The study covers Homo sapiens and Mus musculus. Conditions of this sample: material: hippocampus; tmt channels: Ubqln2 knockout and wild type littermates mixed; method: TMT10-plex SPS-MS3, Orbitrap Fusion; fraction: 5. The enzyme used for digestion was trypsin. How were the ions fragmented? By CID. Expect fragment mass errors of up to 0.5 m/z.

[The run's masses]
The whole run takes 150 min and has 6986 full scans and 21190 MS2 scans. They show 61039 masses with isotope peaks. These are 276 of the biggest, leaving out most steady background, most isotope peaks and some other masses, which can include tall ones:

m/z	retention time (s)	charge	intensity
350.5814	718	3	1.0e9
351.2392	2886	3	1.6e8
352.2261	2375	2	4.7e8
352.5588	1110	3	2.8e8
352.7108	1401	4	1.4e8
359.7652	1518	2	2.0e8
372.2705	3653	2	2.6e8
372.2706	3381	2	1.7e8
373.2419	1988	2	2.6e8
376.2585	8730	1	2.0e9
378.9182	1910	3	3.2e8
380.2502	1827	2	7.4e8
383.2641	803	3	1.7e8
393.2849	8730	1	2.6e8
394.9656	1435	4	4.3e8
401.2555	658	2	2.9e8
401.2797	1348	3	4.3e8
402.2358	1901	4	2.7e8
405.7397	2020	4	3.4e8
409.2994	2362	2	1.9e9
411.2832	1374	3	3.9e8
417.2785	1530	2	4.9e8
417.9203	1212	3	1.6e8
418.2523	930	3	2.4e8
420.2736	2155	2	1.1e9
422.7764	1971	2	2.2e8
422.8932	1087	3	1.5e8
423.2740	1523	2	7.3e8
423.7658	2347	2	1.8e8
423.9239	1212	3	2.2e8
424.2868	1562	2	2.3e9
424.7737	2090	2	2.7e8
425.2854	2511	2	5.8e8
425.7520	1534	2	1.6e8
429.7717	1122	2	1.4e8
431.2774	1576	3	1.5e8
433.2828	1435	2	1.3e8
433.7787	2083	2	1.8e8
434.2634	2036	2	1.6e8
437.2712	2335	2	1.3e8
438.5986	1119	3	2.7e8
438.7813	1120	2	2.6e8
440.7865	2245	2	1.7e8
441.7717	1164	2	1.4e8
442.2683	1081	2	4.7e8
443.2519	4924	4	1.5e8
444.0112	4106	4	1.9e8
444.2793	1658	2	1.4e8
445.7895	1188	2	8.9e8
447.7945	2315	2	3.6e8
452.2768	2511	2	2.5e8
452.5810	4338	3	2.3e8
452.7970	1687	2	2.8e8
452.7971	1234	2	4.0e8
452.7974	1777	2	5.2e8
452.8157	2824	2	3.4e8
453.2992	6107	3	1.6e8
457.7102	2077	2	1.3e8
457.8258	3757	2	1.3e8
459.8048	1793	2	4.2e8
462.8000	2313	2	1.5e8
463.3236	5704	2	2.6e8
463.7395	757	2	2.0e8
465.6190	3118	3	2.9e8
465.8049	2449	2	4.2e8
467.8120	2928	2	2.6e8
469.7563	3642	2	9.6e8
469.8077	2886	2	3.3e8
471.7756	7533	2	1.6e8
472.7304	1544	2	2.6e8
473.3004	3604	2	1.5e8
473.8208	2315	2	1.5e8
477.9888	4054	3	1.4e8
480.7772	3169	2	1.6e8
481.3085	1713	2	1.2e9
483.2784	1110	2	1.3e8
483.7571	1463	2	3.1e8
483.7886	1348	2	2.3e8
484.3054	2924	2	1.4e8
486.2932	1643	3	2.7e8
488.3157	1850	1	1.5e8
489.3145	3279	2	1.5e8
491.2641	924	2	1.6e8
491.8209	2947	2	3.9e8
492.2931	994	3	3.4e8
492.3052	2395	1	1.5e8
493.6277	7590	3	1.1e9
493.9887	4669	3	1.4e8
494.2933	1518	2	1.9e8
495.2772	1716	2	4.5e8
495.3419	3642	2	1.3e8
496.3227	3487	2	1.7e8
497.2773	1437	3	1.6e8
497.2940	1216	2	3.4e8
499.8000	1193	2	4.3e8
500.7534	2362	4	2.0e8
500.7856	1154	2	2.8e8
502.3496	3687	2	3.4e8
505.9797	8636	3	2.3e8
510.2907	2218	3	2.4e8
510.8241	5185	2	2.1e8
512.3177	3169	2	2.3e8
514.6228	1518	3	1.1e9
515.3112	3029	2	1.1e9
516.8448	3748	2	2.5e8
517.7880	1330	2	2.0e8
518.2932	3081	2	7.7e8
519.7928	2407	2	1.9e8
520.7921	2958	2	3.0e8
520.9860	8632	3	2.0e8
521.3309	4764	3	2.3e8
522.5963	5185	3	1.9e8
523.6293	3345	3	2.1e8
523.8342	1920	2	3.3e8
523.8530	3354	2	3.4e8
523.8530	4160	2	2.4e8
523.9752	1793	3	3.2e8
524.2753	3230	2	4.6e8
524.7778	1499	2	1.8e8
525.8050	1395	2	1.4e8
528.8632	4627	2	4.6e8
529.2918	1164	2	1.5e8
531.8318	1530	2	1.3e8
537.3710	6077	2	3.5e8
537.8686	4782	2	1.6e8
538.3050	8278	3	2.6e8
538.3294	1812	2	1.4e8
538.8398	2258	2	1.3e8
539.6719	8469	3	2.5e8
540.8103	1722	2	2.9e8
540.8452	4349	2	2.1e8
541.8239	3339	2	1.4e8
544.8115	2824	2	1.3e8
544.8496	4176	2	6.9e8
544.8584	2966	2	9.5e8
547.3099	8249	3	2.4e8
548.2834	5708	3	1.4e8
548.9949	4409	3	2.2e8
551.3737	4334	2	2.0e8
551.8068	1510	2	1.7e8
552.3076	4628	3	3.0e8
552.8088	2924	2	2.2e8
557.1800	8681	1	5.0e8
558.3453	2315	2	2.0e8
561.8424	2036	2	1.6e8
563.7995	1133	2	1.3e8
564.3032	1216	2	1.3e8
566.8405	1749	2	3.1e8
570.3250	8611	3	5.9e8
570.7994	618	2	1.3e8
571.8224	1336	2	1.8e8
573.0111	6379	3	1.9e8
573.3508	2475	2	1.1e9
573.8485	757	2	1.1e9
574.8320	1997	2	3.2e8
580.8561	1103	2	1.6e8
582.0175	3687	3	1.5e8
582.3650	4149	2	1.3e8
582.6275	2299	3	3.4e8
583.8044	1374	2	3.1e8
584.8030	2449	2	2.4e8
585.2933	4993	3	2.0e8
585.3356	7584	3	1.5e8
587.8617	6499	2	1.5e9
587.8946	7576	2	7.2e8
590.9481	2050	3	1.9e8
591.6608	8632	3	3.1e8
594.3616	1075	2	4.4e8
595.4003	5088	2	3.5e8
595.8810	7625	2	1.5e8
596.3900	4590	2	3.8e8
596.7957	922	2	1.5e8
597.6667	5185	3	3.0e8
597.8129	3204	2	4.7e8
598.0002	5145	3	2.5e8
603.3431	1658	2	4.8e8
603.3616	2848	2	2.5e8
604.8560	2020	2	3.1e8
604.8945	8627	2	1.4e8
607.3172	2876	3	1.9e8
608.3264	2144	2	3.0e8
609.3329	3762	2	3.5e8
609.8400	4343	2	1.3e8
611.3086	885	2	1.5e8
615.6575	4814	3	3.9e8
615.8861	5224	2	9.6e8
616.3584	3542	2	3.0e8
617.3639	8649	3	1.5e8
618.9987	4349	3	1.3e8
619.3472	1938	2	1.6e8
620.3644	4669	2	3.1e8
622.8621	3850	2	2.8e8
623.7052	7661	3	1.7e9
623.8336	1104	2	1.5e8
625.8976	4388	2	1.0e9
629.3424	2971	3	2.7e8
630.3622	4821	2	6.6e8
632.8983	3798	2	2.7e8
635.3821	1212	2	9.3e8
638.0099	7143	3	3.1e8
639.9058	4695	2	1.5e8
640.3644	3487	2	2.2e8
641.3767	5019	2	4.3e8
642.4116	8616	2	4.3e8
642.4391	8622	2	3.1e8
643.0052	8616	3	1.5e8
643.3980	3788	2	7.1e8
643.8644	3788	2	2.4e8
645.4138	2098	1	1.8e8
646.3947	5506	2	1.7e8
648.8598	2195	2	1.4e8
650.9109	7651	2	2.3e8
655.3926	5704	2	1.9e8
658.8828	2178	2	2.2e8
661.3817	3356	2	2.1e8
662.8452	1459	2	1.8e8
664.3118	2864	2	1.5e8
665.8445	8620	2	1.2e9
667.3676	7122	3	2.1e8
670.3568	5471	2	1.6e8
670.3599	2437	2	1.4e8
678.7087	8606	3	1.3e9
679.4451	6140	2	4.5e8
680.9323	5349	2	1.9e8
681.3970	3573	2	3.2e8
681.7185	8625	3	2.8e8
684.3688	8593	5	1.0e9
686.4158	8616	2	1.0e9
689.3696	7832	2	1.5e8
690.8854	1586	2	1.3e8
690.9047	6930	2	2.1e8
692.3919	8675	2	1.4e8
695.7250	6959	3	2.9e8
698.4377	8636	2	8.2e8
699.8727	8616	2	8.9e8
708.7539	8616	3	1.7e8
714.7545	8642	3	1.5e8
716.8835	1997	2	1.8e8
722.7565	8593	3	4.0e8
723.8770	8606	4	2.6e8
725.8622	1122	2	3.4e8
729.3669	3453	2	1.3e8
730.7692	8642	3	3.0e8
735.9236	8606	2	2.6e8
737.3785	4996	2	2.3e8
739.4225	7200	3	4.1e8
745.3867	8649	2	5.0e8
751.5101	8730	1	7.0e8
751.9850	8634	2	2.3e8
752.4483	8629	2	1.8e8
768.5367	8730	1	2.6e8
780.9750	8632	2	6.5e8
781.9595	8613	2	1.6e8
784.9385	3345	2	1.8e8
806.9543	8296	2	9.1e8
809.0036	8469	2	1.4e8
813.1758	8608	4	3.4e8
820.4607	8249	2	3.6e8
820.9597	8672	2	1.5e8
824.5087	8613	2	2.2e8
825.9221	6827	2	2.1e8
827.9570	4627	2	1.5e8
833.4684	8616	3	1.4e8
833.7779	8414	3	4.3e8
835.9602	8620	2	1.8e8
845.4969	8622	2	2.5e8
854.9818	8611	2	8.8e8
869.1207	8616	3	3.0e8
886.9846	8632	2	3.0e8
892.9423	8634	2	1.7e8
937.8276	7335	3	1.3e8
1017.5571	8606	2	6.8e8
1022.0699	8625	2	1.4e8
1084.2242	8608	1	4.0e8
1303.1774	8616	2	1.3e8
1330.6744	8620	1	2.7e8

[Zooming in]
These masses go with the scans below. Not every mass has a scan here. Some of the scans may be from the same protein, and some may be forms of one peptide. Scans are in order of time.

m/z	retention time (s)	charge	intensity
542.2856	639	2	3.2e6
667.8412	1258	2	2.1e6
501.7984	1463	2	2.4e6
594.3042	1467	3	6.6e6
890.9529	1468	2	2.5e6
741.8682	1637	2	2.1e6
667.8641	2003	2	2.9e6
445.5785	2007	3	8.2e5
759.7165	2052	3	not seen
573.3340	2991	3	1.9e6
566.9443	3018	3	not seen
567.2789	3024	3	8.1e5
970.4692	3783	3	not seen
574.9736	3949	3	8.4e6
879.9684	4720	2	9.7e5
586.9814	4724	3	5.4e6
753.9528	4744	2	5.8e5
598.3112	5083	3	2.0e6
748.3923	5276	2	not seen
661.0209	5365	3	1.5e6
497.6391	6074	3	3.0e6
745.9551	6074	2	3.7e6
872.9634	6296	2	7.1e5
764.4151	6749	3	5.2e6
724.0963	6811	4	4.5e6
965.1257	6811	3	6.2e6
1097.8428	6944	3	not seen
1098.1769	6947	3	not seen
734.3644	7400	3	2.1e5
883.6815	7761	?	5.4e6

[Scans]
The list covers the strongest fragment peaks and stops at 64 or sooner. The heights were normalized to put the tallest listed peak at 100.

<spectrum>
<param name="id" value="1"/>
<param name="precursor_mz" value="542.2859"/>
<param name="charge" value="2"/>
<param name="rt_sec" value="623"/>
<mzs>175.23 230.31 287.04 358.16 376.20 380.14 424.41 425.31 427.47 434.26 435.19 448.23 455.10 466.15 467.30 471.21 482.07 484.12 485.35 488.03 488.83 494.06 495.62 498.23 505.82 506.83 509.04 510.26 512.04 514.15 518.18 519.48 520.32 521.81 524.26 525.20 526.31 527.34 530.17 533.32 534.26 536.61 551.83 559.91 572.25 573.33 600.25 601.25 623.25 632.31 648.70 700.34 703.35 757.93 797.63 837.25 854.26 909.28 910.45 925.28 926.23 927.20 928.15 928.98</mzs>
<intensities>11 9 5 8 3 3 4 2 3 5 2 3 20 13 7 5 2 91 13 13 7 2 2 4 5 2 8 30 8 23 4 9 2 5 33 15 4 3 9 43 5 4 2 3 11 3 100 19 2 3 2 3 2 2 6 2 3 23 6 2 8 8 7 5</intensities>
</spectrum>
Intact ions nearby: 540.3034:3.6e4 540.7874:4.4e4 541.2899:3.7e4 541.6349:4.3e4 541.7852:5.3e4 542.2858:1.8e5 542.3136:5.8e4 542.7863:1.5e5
What each peak is: 175.23 is y1; 287.04 is b1; 466.15 is y4-H2O; 471.21 is b3; 484.12 is y4; 533.32 is precursor-H2O 2+; 572.25 is a4; 600.25 is b4; 601.25 is b4 M+1; 700.34 is y6; 909.28 is b7; 910.45 is b7 M+1
Peptide matches:
- (+229.16)-GPSEPPDR	almost certain

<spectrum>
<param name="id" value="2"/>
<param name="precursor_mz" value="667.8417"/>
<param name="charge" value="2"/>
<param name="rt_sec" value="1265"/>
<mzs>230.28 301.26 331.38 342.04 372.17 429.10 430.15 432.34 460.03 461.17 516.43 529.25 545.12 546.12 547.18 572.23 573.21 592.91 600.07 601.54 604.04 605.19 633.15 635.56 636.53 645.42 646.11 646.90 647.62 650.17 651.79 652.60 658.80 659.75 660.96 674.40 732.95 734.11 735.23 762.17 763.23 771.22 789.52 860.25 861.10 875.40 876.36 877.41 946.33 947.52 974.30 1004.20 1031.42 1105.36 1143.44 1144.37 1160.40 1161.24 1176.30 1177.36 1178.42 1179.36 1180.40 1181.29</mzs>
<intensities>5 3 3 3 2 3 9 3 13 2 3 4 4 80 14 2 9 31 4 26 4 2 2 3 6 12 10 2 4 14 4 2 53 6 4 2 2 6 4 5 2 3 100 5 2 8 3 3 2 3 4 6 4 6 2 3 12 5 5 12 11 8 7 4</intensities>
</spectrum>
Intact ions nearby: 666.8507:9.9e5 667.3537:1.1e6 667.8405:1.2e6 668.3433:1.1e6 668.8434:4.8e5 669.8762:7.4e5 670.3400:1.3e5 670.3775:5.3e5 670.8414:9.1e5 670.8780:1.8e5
What each peak is: 460.03 is b2; 461.17 is b2 M+1; 545.12 is a3; 546.12 is y5; 547.18 is y5 M+1; 573.21 is b3; 646.11 is a4; 658.80 is precursor-H2O 2+; 674.40 is b4; 762.17 is y7; 763.23 is y7 M+1; 771.22 is b5-H2O; 789.52 is b5; 860.25 is b6; 861.10 is b6 M+1; 875.40 is y8; 876.36 is y8 M+1; 974.30 is b7; 1004.20 is y9; 1031.42 is b8; 1143.44 is b9-NH3; 1160.40 is b9; 1161.24 is b9 M+1
Peptide matches:
- (+229.16)-TELTDANGER	almost certain

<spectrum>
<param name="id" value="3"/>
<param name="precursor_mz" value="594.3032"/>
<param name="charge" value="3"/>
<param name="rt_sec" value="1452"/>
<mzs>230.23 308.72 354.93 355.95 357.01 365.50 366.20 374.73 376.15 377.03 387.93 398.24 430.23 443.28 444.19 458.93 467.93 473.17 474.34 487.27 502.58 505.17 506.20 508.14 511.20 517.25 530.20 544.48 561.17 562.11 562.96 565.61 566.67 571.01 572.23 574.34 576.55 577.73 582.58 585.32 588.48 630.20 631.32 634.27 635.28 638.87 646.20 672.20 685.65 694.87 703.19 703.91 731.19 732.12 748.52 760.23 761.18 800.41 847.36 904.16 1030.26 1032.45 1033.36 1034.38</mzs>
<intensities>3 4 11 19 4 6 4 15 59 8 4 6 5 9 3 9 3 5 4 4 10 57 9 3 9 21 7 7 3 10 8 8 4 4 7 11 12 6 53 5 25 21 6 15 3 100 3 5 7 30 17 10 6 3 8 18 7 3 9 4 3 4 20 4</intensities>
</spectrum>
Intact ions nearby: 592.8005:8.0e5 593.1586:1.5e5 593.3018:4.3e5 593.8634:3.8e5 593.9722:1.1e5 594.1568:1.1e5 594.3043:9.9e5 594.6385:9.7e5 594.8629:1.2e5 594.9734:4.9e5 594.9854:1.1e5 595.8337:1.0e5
What each peak is: 374.73 is y4 2+; 376.15 is y1; 377.03 is y1 M+1; 443.28 is b2; 444.19 is b2 M+1; 487.27 is y2-H2O; 505.17 is y2; 506.20 is y2 M+1; 508.14 is b8-H2O 2+; 511.20 is y7 2+; 517.25 is b8 2+; 530.20 is b3; 574.34 is b9 2+; 588.48 is precursor-H2O 3+; 634.27 is y3; 635.28 is y3 M+1; 638.87 is b10 2+; 703.19 is b11 2+; 760.23 is b5; 761.18 is b5 M+1; 847.36 is b6; 1033.36 is b8; 1034.38 is b8 M+1
Peptide matches:
- (+229.16)-NVSTESGENEEK(+229.16)	almost certain

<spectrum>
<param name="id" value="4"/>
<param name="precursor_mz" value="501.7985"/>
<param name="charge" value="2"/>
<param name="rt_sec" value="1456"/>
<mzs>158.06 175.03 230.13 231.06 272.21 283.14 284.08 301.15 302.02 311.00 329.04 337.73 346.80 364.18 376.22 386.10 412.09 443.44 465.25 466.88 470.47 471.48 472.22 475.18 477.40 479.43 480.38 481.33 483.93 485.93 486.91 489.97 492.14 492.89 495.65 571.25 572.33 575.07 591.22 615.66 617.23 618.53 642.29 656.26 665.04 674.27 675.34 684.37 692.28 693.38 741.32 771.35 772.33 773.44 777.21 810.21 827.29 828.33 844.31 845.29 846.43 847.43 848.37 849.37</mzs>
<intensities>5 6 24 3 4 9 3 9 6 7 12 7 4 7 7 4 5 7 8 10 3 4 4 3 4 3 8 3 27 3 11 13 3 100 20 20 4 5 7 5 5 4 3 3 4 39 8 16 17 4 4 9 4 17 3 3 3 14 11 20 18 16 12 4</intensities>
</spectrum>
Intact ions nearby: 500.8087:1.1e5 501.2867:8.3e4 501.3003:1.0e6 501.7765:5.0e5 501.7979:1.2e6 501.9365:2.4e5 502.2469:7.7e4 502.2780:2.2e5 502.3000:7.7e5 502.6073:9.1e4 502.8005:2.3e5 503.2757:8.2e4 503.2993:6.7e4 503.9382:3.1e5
What each peak is: 158.06 is y1-NH3; 175.03 is y1; 301.15 is a1; 386.10 is b2; 472.22 is a4; 492.89 is precursor-H2O 2+; 571.25 is b5; 572.33 is b5 M+1; 617.23 is y7; 674.27 is y8; 675.34 is y8 M+1; 684.37 is b6; 771.35 is b7; 772.33 is b7 M+1; 828.33 is b8
Peptide matches:
- (+229.16)-VGGGALSGR	almost certain

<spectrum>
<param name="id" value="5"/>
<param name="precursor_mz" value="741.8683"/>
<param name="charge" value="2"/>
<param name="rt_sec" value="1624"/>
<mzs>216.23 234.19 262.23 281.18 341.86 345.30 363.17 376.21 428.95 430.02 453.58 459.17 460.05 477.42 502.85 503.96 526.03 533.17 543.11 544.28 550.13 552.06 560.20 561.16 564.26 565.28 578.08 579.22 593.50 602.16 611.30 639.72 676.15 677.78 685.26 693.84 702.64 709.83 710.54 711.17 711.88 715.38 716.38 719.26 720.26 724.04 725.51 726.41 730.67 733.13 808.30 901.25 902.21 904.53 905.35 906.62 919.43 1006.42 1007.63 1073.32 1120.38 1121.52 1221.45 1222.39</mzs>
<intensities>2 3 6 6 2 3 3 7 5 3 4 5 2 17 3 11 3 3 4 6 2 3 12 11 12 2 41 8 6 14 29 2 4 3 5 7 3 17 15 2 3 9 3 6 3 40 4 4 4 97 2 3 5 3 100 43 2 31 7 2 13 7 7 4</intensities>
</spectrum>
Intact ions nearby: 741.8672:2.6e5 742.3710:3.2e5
What each peak is: 234.19 is a2; 363.17 is b3; 376.21 is y1; 477.42 is y2; 503.96 is y7 2+; 550.13 is a5; 560.20 is b5-H2O; 564.26 is y3; 565.28 is y3 M+1; 578.08 is b5; 579.22 is b5 M+1; 602.16 is y9-H2O 2+; 611.30 is y9 2+; 733.13 is precursor-H2O 2+; 808.30 is y5; 901.25 is b8-H2O; 902.21 is b8-NH3; 905.35 is y6; 919.43 is b8; 1006.42 is y7; 1120.38 is y8; 1121.52 is y8 M+1; 1221.45 is y9; 1222.39 is y9 M+1
Peptide matches:
- NFTNTPDESTK(+229.16)	almost certain

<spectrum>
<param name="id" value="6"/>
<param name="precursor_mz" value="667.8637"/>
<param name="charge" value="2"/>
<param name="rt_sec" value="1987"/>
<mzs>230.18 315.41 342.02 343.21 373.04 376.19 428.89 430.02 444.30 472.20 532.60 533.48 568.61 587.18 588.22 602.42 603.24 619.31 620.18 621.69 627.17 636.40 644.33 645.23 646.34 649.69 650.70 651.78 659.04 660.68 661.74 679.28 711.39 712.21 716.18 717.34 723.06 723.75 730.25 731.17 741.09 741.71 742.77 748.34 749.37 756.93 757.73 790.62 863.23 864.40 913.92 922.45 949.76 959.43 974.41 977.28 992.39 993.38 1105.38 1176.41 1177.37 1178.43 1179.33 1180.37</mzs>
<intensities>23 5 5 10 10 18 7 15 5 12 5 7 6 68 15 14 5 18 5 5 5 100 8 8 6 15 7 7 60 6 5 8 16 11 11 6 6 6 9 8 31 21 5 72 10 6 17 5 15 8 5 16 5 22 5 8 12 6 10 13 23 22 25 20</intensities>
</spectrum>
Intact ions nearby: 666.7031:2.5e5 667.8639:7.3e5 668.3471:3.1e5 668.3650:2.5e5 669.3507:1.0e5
What each peak is: 343.21 is b1; 376.19 is y1; 444.30 is a2; 472.20 is b2; 587.18 is b3; 588.22 is b3 M+1; 619.31 is y3; 620.18 is y3 M+1; 659.04 is precursor-H2O 2+; 716.18 is b4; 717.34 is b4 M+1; 730.25 is y4-H2O; 748.34 is y4; 749.37 is y4 M+1; 863.23 is y5; 864.40 is y5 M+1; 959.43 is b6; 974.41 is y6-H2O; 992.39 is y6; 993.38 is y6 M+1
Peptide matches:
- (+229.16)-LEDENEK(+229.16)	highly likely

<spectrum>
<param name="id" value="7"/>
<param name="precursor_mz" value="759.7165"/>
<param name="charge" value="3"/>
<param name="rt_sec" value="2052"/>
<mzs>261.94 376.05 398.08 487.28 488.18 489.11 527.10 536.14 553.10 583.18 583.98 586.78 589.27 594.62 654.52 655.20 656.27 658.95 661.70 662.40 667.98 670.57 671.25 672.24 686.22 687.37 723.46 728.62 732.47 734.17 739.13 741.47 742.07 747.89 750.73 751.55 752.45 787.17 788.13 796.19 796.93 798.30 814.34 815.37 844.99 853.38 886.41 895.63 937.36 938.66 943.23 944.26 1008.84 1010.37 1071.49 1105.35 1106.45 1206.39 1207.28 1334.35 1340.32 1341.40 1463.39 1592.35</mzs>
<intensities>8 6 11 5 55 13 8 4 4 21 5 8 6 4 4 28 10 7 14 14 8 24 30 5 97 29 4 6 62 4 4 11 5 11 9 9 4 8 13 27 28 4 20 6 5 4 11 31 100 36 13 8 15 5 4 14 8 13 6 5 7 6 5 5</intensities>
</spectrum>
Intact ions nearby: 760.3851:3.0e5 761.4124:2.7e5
What each peak is: 261.94 is y2; 488.18 is y4; 489.11 is y4 M+1; 527.10 is y9-H2O 2+; 536.14 is y9 2+; 553.10 is b9 2+; 583.18 is b3; 583.98 is b3 M+1; 586.78 is y10 2+; 589.27 is y5; 594.62 is b10-H2O 2+; 658.95 is b11-H2O 2+; 661.70 is y12-H2O 2+; 667.98 is b11 2+; 671.25 is y12 2+; 686.22 is y6; 687.37 is y6 M+1; 732.47 is b12 2+; 734.17 is b5-NH3; 787.17 is b13-H2O 2+; 796.19 is b13 2+ or y7-H2O; 814.34 is y7; 815.37 is y7 M+1; 844.99 is b14 2+; 886.41 is b15-H2O 2+; 895.63 is b15 2+; 937.36 is b7; 943.23 is y8; 944.26 is y8 M+1; 1008.84 is b17 2+; 1071.49 is y9; 1105.35 is b9; 1106.45 is b9 M+1; 1206.39 is b10; 1207.28 is b10 M+1; 1340.32 is y12; 1341.40 is y12 M+1
Peptide matches:
- (+229.16)-PQQPAGEPATQEQPTPESR	almost certain

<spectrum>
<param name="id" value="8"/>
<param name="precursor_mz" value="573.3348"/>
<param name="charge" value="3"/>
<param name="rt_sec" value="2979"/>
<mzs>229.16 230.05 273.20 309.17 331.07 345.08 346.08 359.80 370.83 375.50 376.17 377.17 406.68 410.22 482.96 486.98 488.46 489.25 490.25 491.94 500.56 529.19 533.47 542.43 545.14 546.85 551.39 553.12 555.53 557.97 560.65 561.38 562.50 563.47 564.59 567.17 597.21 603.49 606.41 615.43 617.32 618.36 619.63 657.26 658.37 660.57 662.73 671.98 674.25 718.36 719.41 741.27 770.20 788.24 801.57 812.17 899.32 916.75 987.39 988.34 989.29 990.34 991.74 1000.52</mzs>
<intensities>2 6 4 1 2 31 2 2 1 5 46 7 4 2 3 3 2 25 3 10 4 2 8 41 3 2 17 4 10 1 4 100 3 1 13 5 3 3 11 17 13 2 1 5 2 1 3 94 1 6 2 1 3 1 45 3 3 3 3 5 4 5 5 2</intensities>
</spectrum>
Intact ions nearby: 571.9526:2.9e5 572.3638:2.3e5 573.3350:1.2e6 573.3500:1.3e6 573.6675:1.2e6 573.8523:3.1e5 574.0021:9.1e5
What each peak is: 376.17 is y1; 377.17 is y1 M+1; 406.68 is b6 2+; 489.25 is y2 or y7 2+; 491.94 is b8-H2O 2+; 542.43 is b9-H2O 2+; 551.39 is b9 2+; 564.59 is y9-H2O 2+ or y9-NH3 2+; 606.41 is b10-H2O 2+; 615.43 is b10 2+; 617.32 is y3; 618.36 is y3 M+1; 671.98 is b11 2+; 718.36 is y4; 719.41 is y4 M+1; 899.32 is b7; 1000.52 is b8
Peptide matches:
- (+229.16)-QNTPAASTTQLK(+229.16)	almost certain

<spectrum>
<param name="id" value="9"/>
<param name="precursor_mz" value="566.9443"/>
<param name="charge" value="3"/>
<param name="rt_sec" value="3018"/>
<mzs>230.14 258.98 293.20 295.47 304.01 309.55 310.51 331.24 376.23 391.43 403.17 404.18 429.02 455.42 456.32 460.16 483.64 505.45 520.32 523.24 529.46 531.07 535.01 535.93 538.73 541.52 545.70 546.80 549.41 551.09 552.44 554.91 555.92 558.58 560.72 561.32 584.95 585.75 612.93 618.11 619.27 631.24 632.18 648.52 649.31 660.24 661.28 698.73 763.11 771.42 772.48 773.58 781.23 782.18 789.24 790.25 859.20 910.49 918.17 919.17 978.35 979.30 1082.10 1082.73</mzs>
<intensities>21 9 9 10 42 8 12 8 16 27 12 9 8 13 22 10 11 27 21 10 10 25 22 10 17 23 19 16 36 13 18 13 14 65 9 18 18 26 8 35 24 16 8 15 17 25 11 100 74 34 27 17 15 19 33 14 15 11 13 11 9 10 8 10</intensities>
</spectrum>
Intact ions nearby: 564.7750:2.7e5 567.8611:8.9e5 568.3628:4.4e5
What each peak is: 258.98 is a1; 304.01 is y2; 403.17 is y3; 520.32 is b7 2+; 531.07 is y4; 541.52 is y8 2+; 584.95 is b8 2+; 618.11 is b4; 660.24 is y5; 661.28 is y5 M+1; 698.73 is b10 2+; 763.11 is b11 2+; 781.23 is b5; 789.24 is y6; 790.25 is y6 M+1; 910.49 is b6; 918.17 is y7
Peptide matches:
- (+229.16)-GM(+15.99)ALYEEEQVER	almost certain

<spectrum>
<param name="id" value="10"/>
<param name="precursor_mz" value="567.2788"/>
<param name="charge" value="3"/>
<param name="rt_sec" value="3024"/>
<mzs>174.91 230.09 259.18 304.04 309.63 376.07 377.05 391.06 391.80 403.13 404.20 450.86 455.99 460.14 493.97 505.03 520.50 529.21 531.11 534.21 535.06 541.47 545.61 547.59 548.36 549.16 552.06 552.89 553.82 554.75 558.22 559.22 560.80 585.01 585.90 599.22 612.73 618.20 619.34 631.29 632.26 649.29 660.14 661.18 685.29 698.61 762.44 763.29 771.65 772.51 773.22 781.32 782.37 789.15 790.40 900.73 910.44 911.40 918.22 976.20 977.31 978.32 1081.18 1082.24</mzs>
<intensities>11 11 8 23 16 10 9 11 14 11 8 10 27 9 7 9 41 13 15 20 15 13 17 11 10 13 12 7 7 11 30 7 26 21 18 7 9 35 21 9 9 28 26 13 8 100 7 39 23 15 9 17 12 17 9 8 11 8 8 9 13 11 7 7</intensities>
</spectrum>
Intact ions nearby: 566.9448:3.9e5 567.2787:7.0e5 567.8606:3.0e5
What each peak is: 174.91 is y1; 259.18 is a1; 304.04 is y2; 403.13 is y3; 505.03 is b3; 520.50 is b7 2+; 531.11 is y4; 560.80 is precursor-H2O 3+; 618.20 is b4; 660.14 is y5; 661.18 is y5 M+1; 698.61 is b10 2+; 763.29 is b5-H2O or b11 2+; 781.32 is b5; 789.15 is y6; 910.44 is b6; 911.40 is b6 M+1; 918.22 is y7
Peptide matches:
- (+229.16)-GM(+15.99)ALYEEEQVER picked at isotope +1	almost certain

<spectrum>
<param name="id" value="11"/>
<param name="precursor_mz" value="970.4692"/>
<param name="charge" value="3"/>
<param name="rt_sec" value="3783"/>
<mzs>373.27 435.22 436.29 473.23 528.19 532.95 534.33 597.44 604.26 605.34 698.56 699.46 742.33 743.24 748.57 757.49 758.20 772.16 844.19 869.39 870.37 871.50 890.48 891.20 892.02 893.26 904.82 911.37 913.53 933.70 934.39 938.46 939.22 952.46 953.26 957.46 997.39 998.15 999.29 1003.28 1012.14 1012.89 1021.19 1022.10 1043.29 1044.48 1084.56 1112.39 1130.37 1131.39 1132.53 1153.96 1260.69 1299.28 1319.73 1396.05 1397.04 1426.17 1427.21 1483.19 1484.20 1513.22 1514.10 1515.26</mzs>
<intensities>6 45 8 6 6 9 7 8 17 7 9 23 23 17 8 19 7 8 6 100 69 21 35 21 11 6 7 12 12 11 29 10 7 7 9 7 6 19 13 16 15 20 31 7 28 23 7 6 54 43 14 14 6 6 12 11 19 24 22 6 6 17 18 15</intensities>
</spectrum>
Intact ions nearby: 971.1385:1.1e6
What each peak is: 373.27 is y3; 435.22 is y8 2+; 473.23 is b2; 604.26 is y5; 605.34 is y5 M+1; 742.33 is b5 or y14 2+; 748.57 is b13-H2O 2+; 757.49 is b13 2+; 772.16 is y7; 869.39 is y8; 870.37 is y8 M+1; 890.48 is y17 2+; 913.53 is b16 2+ or b7-NH3; 934.39 is y18 2+; 997.39 is y9; 1012.14 is b18-H2O 2+; 1021.19 is b18 2+; 1112.39 is b9-H2O; 1130.37 is b9; 1131.39 is b9 M+1; 1153.96 is b21 2+; 1319.73 is b24 2+
Peptide matches:
- (+229.16)-DQPDGTSLSPAQSPSQSQPPAAC(+57.02)TPR	almost certain

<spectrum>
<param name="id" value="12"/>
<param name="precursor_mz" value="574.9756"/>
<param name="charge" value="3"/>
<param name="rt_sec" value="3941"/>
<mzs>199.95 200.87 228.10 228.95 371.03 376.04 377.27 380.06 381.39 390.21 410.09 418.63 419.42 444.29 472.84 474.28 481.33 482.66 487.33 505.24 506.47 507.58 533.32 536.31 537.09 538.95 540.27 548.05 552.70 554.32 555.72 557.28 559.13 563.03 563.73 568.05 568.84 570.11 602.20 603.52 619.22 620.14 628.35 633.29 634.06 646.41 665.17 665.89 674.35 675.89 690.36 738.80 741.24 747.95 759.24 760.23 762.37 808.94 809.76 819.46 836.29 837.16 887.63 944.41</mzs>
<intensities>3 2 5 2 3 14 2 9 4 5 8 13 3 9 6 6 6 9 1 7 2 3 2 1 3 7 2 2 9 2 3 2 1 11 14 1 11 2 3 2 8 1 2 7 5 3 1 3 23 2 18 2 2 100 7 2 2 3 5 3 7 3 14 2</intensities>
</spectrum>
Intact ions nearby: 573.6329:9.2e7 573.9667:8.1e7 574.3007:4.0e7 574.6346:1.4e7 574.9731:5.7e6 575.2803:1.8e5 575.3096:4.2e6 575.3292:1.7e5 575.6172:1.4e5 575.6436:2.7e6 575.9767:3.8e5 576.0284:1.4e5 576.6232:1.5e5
What each peak is: 376.04 is y1; 380.06 is b5 2+; 390.21 is y4 2+; 418.63 is y5 2+; 444.29 is b2 or b6 2+; 472.84 is b7 2+; 482.66 is y6 2+; 505.24 is y2; 552.70 is b8 2+; 568.84 is precursor-H2O 3+; 602.20 is y3-NH3; 619.22 is y3; 620.14 is y3 M+1; 646.41 is b4; 674.35 is b10 2+; 759.24 is b5; 760.23 is b5 M+1; 836.29 is y5; 837.16 is y5 M+1; 887.63 is b6; 944.41 is b7
Peptide matches:
- (+229.16)-TLDSLQGC(+57.02)NEK(+229.16)	almost certain

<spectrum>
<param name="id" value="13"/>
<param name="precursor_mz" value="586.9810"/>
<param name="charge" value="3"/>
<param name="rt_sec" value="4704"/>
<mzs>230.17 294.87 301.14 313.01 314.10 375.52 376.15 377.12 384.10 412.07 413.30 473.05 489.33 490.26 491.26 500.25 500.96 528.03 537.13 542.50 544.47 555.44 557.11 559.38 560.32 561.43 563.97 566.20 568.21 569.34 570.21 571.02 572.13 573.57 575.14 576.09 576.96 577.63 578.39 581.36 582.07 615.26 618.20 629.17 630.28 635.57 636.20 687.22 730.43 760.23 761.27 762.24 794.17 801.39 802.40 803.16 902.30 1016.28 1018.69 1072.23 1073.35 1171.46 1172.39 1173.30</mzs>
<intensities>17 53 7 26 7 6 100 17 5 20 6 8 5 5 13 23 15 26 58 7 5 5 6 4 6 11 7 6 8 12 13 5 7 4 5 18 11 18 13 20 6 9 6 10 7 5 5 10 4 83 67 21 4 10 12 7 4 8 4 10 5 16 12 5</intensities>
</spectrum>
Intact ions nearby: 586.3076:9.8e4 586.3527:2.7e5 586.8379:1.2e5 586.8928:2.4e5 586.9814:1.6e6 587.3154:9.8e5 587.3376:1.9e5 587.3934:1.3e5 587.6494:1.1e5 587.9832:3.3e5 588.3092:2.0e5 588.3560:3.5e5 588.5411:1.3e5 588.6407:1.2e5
What each peak is: 294.87 is y3 2+; 301.14 is b1; 376.15 is y1; 377.12 is y1 M+1; 473.05 is b7 2+ or y2-H2O; 491.26 is y2; 500.25 is y7 2+; 537.13 is b8 2+; 570.21 is y3-H2O; 571.02 is y3-H2O M+1; 629.17 is b4; 687.22 is y4; 760.23 is b5; 902.30 is y6; 1072.23 is b8; 1073.35 is b8 M+1; 1171.46 is b9; 1172.39 is b9 M+1
Peptide matches:
- (+229.16)-APC(+57.02)AMPSQVPDK(+229.16)	almost certain

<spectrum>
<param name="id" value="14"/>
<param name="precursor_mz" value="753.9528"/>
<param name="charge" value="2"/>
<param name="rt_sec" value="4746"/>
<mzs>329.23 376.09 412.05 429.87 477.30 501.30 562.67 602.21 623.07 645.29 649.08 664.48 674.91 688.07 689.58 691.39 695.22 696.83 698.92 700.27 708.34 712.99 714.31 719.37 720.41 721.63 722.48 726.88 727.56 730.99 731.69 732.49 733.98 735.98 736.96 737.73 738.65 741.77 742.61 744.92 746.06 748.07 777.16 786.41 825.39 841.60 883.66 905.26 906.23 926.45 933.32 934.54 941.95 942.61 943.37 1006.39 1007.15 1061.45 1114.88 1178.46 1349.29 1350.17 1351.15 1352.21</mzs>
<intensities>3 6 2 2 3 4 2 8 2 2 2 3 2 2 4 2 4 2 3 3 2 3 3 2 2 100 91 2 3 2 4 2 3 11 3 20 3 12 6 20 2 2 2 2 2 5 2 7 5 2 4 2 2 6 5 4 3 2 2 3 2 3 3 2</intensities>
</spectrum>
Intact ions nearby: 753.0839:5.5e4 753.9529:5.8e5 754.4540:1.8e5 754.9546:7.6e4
What each peak is: 376.09 is y1; 501.30 is b3; 602.21 is b4; 695.22 is y4; 744.92 is precursor-H2O 2+; 1006.39 is y7; 1178.46 is y9
Peptide matches:
- (+229.16)-VTATPLM(+15.99)TAK(+229.16)	highly likely

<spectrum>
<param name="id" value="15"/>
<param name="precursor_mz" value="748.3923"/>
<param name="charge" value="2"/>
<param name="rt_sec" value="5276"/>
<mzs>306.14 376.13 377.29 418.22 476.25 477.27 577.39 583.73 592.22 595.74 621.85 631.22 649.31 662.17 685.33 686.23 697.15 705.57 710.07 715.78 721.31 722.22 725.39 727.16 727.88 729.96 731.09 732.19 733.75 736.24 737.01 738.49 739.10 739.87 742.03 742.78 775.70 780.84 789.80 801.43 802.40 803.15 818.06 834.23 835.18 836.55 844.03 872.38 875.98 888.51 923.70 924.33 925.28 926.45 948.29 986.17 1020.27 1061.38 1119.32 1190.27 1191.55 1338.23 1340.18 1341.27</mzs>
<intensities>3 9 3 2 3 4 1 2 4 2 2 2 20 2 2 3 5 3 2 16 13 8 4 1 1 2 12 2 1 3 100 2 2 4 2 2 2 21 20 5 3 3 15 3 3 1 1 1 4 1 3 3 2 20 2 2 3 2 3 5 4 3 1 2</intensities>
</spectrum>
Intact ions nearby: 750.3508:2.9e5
What each peak is: 306.14 is y2; 476.25 is b2; 662.17 is y5; 834.23 is b5; 1020.27 is y8; 1061.38 is b7; 1119.32 is y9; 1190.27 is b8
Peptide matches:
- (+229.16)-FVTQENIEMR	highly likely

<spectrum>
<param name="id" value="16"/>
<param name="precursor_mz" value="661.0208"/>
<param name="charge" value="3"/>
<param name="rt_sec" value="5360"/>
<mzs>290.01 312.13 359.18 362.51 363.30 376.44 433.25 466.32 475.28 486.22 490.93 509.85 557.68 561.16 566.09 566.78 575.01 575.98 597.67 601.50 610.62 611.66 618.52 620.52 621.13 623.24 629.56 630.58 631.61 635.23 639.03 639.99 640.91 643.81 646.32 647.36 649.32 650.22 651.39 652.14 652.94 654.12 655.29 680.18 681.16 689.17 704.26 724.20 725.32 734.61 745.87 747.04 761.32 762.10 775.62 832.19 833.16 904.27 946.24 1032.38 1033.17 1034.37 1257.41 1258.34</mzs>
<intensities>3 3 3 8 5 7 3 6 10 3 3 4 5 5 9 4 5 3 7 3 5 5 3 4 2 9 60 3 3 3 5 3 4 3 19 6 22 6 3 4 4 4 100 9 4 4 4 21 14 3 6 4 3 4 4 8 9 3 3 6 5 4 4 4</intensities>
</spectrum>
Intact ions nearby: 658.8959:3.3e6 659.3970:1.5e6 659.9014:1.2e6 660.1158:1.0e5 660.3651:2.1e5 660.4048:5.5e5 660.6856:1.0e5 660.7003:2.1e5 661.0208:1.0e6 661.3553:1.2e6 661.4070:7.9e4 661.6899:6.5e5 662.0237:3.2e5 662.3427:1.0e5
What each peak is: 362.51 is b4 2+; 475.28 is b6 2+; 486.22 is b2; 566.09 is b8-H2O 2+; 623.24 is b3; 629.56 is y11 2+; 646.32 is y5; 647.36 is y5 M+1; 655.29 is precursor-H2O 3+; 680.18 is y12 2+; 724.20 is b4; 761.32 is y6; 832.19 is y7; 1032.38 is y9; 1257.41 is y11
Peptide matches:
- (+229.16)-QQHTPQSLADATWIR	almost certain

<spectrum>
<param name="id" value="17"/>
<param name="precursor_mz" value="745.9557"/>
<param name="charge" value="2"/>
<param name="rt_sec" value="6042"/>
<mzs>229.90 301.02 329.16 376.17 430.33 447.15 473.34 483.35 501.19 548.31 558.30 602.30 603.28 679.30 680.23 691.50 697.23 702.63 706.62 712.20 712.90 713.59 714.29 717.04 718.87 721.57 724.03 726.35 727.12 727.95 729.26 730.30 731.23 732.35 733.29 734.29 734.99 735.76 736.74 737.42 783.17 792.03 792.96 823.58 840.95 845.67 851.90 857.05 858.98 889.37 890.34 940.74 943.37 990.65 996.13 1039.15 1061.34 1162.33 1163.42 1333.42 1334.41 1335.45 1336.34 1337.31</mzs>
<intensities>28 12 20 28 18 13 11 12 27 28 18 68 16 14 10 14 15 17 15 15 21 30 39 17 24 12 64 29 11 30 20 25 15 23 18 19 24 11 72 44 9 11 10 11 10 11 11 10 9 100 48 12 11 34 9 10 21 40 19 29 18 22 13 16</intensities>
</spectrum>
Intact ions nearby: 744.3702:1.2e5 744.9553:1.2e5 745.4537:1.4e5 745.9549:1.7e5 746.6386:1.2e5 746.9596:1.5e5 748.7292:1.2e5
Against scan 14, the neutral mass is about 15.99 Da lighter. Shared peaks include scan 14's b3, b4 and y1. Moved by the same mass: that scan's y4 to 679.30, y7 to 990.65.
What each peak is: 329.16 is b1; 376.17 is y1; 430.33 is b2; 447.15 is y2; 501.19 is b3; 548.31 is y3; 602.30 is b4; 603.28 is b4 M+1; 679.30 is y4; 736.74 is precursor-H2O 2+; 889.37 is y6; 890.34 is y6 M+1; 943.37 is b7; 990.65 is y7
Peptide matches:
- (+229.16)-VTATPLMTAK(+229.16)	almost certain

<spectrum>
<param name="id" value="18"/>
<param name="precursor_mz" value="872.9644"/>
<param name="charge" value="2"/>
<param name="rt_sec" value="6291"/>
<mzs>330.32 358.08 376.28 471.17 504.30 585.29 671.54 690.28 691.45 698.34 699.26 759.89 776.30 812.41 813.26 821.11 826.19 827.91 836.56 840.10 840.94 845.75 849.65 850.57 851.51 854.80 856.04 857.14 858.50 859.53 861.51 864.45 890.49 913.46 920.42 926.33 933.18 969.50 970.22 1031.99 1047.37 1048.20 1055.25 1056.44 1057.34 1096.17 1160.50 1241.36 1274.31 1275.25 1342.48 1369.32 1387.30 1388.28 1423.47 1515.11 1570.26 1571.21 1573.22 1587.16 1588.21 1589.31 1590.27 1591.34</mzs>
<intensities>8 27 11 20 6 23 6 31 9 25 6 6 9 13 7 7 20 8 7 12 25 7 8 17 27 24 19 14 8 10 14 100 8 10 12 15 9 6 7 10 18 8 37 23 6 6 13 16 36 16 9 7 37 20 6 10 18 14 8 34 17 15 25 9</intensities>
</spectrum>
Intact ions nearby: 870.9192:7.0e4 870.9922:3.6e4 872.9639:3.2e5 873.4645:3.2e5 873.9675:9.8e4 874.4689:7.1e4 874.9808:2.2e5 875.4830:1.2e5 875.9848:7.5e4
What each peak is: 330.32 is a1; 358.08 is b1; 471.17 is b2; 504.30 is y4; 585.29 is b3; 690.28 is y5; 691.45 is y5 M+1; 698.34 is b4; 699.26 is b4 M+1; 812.41 is b5; 813.26 is b5 M+1; 926.33 is b6; 933.18 is y7; 1047.37 is y8; 1048.20 is y8 M+1; 1055.25 is b7; 1056.44 is b7 M+1; 1160.50 is y9; 1241.36 is b8; 1274.31 is y10; 1275.25 is y10 M+1; 1342.48 is b9; 1387.30 is y11; 1388.28 is y11 M+1; 1423.47 is b10-H2O
Peptide matches:
- (+229.16)-QINLNNEWTVER	almost certain

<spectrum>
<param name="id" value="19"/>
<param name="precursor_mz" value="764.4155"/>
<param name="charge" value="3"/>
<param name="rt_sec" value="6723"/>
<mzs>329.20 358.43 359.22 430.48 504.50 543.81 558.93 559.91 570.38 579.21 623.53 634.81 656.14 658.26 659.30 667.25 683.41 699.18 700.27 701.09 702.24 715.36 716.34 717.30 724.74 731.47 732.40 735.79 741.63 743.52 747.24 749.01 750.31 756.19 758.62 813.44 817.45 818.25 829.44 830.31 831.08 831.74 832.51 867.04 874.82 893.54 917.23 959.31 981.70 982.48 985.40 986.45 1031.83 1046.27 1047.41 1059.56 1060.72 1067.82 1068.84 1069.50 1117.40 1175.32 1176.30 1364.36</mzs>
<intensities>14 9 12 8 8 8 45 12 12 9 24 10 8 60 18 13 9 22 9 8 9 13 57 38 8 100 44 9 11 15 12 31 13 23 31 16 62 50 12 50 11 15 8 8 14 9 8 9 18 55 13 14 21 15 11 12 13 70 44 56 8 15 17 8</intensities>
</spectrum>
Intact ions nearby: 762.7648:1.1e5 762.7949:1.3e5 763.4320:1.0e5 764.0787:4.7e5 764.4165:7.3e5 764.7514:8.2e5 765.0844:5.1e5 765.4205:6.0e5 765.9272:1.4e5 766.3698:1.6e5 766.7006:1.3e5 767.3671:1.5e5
What each peak is: 329.20 is b1; 558.93 is y8 2+; 579.21 is b9-H2O 2+; 623.53 is y9 2+; 658.26 is b4; 659.30 is b4 M+1; 715.36 is b5; 716.34 is y4; 731.47 is y11 2+; 758.62 is precursor-H2O 3+; 817.45 is y13 2+; 829.44 is y5; 830.31 is b6; 874.82 is y14 2+; 917.23 is b7; 982.48 is y16 2+; 985.40 is y7; 1046.27 is b8; 1047.41 is b8 M+1; 1175.32 is b9
Peptide matches:
- (+229.16)-VTLDGDSEEMGVIPSK(+229.16)R	almost certain

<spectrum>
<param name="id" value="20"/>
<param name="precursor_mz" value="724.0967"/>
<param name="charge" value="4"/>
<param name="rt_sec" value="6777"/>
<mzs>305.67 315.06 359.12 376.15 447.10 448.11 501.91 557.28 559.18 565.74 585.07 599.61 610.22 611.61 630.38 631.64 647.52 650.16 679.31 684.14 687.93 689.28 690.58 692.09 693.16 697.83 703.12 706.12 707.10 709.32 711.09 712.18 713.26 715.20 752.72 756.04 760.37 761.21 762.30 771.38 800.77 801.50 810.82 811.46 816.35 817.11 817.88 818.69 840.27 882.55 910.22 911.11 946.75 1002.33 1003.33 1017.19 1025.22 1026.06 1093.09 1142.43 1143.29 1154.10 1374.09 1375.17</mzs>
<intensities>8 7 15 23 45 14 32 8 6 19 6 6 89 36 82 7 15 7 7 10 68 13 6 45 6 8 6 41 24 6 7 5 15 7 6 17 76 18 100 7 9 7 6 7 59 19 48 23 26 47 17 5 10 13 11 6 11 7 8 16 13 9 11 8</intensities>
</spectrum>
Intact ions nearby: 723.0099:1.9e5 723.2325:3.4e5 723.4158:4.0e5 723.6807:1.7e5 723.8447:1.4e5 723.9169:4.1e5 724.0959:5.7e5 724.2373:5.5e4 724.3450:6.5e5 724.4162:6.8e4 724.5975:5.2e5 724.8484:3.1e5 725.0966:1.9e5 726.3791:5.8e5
What each peak is: 305.67 is y3 2+; 359.12 is b1; 376.15 is y1; 447.10 is y2; 448.11 is y2 M+1; 501.91 is b6 2+; 557.28 is b3; 565.74 is b7 2+; 610.22 is y3; 630.38 is b8 2+; 647.52 is y9 2+; 687.93 is b9 2+ or b4; 709.32 is y4; 760.37 is y11 2+; 800.77 is b11 2+; 816.35 is b5; 817.88 is y12 2+; 840.27 is b12-H2O 2+; 882.55 is y13 2+; 946.75 is y14 2+; 1002.33 is b6; 1093.09 is b16 2+; 1142.43 is b17 2+
Peptide matches:
- (+229.16)-EPTMQWQEDPEPEDENVYAK(+229.16)	almost certain

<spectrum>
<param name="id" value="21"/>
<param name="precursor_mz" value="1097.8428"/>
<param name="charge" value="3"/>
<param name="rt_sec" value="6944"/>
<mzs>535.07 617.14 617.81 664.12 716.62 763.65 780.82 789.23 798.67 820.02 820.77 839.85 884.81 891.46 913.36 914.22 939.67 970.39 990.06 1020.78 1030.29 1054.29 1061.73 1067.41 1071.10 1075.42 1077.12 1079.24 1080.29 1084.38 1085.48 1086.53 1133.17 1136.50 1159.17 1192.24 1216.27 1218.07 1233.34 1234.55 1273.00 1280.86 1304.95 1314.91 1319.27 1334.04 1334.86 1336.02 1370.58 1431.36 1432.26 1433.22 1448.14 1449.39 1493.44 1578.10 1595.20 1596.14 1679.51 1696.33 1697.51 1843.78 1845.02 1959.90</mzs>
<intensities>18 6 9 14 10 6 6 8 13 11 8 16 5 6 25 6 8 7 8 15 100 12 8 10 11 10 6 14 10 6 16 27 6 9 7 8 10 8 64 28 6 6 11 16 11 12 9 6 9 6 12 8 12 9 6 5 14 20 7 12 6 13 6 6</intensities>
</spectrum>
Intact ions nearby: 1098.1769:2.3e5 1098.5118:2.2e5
What each peak is: 535.07 is y4; 617.14 is y12 2+; 664.12 is y5; 716.62 is b12 2+ or y14-NH3 2+; 820.02 is y7; 839.85 is b14-H2O 2+ or y16-H2O 2+; 891.46 is y8; 913.36 is b15-H2O 2+; 970.39 is b16-H2O 2+; 1020.78 is b17-H2O 2+; 1030.29 is b17 2+; 1133.17 is b9; 1136.50 is y11; 1216.27 is y12-NH3; 1233.34 is y12; 1314.91 is b24 2+; 1319.27 is b11; 1431.36 is y14-NH3; 1432.26 is b12; 1433.22 is b12 M+1; 1493.44 is b27 2+; 1679.51 is y16-NH3; 1696.33 is y16 or b14; 1843.78 is b15
Peptide matches:
- (+229.16)-ESPSSTEADGELYTFNTPSGTAGVETQMR	almost certain

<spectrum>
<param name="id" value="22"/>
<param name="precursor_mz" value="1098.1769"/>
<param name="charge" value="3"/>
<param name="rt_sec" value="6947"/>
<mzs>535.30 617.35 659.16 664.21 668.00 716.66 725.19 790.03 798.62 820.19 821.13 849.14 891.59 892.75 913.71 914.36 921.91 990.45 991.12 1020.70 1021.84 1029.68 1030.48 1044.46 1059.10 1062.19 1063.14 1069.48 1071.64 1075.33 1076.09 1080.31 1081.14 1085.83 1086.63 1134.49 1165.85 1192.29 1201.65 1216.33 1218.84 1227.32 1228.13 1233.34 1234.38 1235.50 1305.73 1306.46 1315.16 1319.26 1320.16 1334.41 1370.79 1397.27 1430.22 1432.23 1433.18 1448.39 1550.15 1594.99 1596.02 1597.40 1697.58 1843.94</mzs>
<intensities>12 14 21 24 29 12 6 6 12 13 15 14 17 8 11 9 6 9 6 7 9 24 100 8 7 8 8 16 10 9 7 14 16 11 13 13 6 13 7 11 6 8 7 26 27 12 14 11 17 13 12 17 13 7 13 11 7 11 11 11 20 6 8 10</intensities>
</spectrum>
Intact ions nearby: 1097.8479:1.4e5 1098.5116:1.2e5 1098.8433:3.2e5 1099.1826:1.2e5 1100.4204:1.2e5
What each peak is: 535.30 is y4; 617.35 is y12 2+; 664.21 is y5; 725.19 is y14 2+; 798.62 is y15 2+; 820.19 is y7; 849.14 is y16 2+ or b14 2+; 921.91 is y17-H2O 2+; 1030.48 is b17 2+; 1080.31 is y20 2+; 1201.65 is b21 2+; 1216.33 is y12-NH3; 1233.34 is y12; 1315.16 is b24 2+; 1319.26 is b11; 1320.16 is b11 M+1; 1334.41 is y13; 1430.22 is b26 2+; 1697.58 is y16
Peptide matches:
- (+229.16)-ESPSSTEADGELYTFN(+0.98)TPSGTAGVETQMR	about even
- (+229.16)-ESPSSTEADGELYTFNTPSGTAGVETQMR picked at isotope +1	less likely
The 1 Da shift has two readings: isotope or deamidation.

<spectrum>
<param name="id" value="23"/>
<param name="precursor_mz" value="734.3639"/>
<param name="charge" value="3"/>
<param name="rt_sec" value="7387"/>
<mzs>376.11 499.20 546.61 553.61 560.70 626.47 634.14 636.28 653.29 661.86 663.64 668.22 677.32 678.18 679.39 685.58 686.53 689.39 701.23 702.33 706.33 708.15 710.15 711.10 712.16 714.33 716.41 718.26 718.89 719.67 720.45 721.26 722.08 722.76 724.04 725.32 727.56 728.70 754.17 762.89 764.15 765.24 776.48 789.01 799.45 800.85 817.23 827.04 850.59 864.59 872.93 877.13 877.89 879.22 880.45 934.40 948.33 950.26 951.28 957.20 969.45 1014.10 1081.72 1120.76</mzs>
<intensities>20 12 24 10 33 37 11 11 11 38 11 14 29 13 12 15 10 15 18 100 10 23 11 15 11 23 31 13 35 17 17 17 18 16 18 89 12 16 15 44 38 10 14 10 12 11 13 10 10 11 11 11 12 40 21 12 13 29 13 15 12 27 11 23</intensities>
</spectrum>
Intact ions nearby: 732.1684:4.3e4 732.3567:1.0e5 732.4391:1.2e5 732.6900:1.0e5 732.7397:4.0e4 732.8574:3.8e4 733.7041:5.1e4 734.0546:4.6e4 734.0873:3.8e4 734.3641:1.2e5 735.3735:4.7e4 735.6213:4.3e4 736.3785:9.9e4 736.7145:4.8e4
What each peak is: 560.70 is b9 2+; 626.47 is b10 2+; 634.14 is y10 2+; 661.86 is b11 2+; 677.32 is y5; 678.18 is y5 M+1; 689.39 is b5; 718.89 is b12 2+; 762.89 is b13 2+; 764.15 is y6; 765.24 is y6 M+1; 879.22 is y7; 934.40 is b8; 950.26 is y8; 951.28 is y8 M+1; 957.20 is b16 2+; 1014.10 is b17 2+
Peptide matches:
- (+229.16)-TTVGTSTGWMADSPYELR	almost certain

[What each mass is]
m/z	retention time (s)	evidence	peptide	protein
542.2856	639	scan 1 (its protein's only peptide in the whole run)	(+229.16)-GPSEPPDR	Gabbr1 (rests on one peptide)
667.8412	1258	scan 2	(+229.16)-TELTDANGER	DIP2C
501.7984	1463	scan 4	(+229.16)-VGGGALSGR	Adcy1
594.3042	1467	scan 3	(+229.16)-NVSTESGENEEK(+229.16)	Spag9
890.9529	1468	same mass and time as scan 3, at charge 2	(+229.16)-NVSTESGENEEK(+229.16)	Spag9
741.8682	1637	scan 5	NFTNTPDESTK(+229.16)	Impact
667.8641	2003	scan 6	(+229.16)-LEDENEK(+229.16)	Adcy1
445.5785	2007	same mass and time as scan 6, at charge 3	(+229.16)-LEDENEK(+229.16)	Adcy1
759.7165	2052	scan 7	(+229.16)-PQQPAGEPATQEQPTPESR	Rph3a
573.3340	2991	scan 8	(+229.16)-QNTPAASTTQLK(+229.16)	Cc2d1a
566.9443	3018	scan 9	(+229.16)-GM(+15.99)ALYEEEQVER	Rph3a
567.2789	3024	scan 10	(+229.16)-GM(+15.99)ALYEEEQVER picked at isotope +1	Rph3a
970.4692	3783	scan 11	(+229.16)-DQPDGTSLSPAQSPSQSQPPAAC(+57.02)TPR	Mprip
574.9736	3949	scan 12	(+229.16)-TLDSLQGC(+57.02)NEK(+229.16)	Astn1
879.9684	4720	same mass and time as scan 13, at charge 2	(+229.16)-APC(+57.02)AMPSQVPDK(+229.16)	Astn1
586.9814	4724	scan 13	(+229.16)-APC(+57.02)AMPSQVPDK(+229.16)	Astn1
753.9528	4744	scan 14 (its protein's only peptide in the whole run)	(+229.16)-VTATPLM(+15.99)TAK(+229.16)	Tsr2 (rests on one peptide)
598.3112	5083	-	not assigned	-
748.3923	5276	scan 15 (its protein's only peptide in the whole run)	(+229.16)-FVTQENIEMR	Jakmip3 (rests on one peptide)
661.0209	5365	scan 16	(+229.16)-QQHTPQSLADATWIR	Mprip
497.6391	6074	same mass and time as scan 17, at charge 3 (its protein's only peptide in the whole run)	(+229.16)-VTATPLMTAK(+229.16)	Tsr2 (rests on one peptide)
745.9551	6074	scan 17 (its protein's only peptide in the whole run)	(+229.16)-VTATPLMTAK(+229.16)	Tsr2 (rests on one peptide)
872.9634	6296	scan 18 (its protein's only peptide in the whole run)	(+229.16)-QINLNNEWTVER	Lrrc8b (rests on one peptide)
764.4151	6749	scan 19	(+229.16)-VTLDGDSEEMGVIPSK(+229.16)R	Dlg2
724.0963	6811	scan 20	(+229.16)-EPTMQWQEDPEPEDENVYAK(+229.16)	Ndufb11
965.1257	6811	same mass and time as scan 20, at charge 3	(+229.16)-EPTMQWQEDPEPEDENVYAK(+229.16)	Ndufb11
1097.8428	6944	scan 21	(+229.16)-ESPSSTEADGELYTFNTPSGTAGVETQMR	Gab1
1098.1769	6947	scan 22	(+229.16)-ESPSSTEADGELYTFN(+0.98)TPSGTAGVETQMR (only a guess)	Gab1, if the peptide is right
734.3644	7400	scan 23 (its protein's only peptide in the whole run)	(+229.16)-TTVGTSTGWMADSPYELR	Ganc (rests on one peptide)
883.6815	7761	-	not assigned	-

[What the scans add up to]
- Scans 4 and 6: 2 peptides of Adenylate cyclase type 1 (Adcy1, O88444). These scans cover residues 255-261 and 774-782 of its 1118 residues.
- Scans 7, 9 and 10: 2 peptides of Rabphilin-3A (Rph3a, P47708). These scans cover residues 174-192 and 520-531 of its 681 residues.
- Scans 11 and 16: 2 peptides of Myosin phosphatase Rho-interacting protein (Mprip, Q5SWZ5). These scans cover residues 213-238 and 1497-1511 of its 2269 residues.
- Scans 12 and 13: 2 peptides of Astrotactin-1 (Astn1, Q61137). These scans cover residues 271-281 and 1099-1110 of its 1302 residues.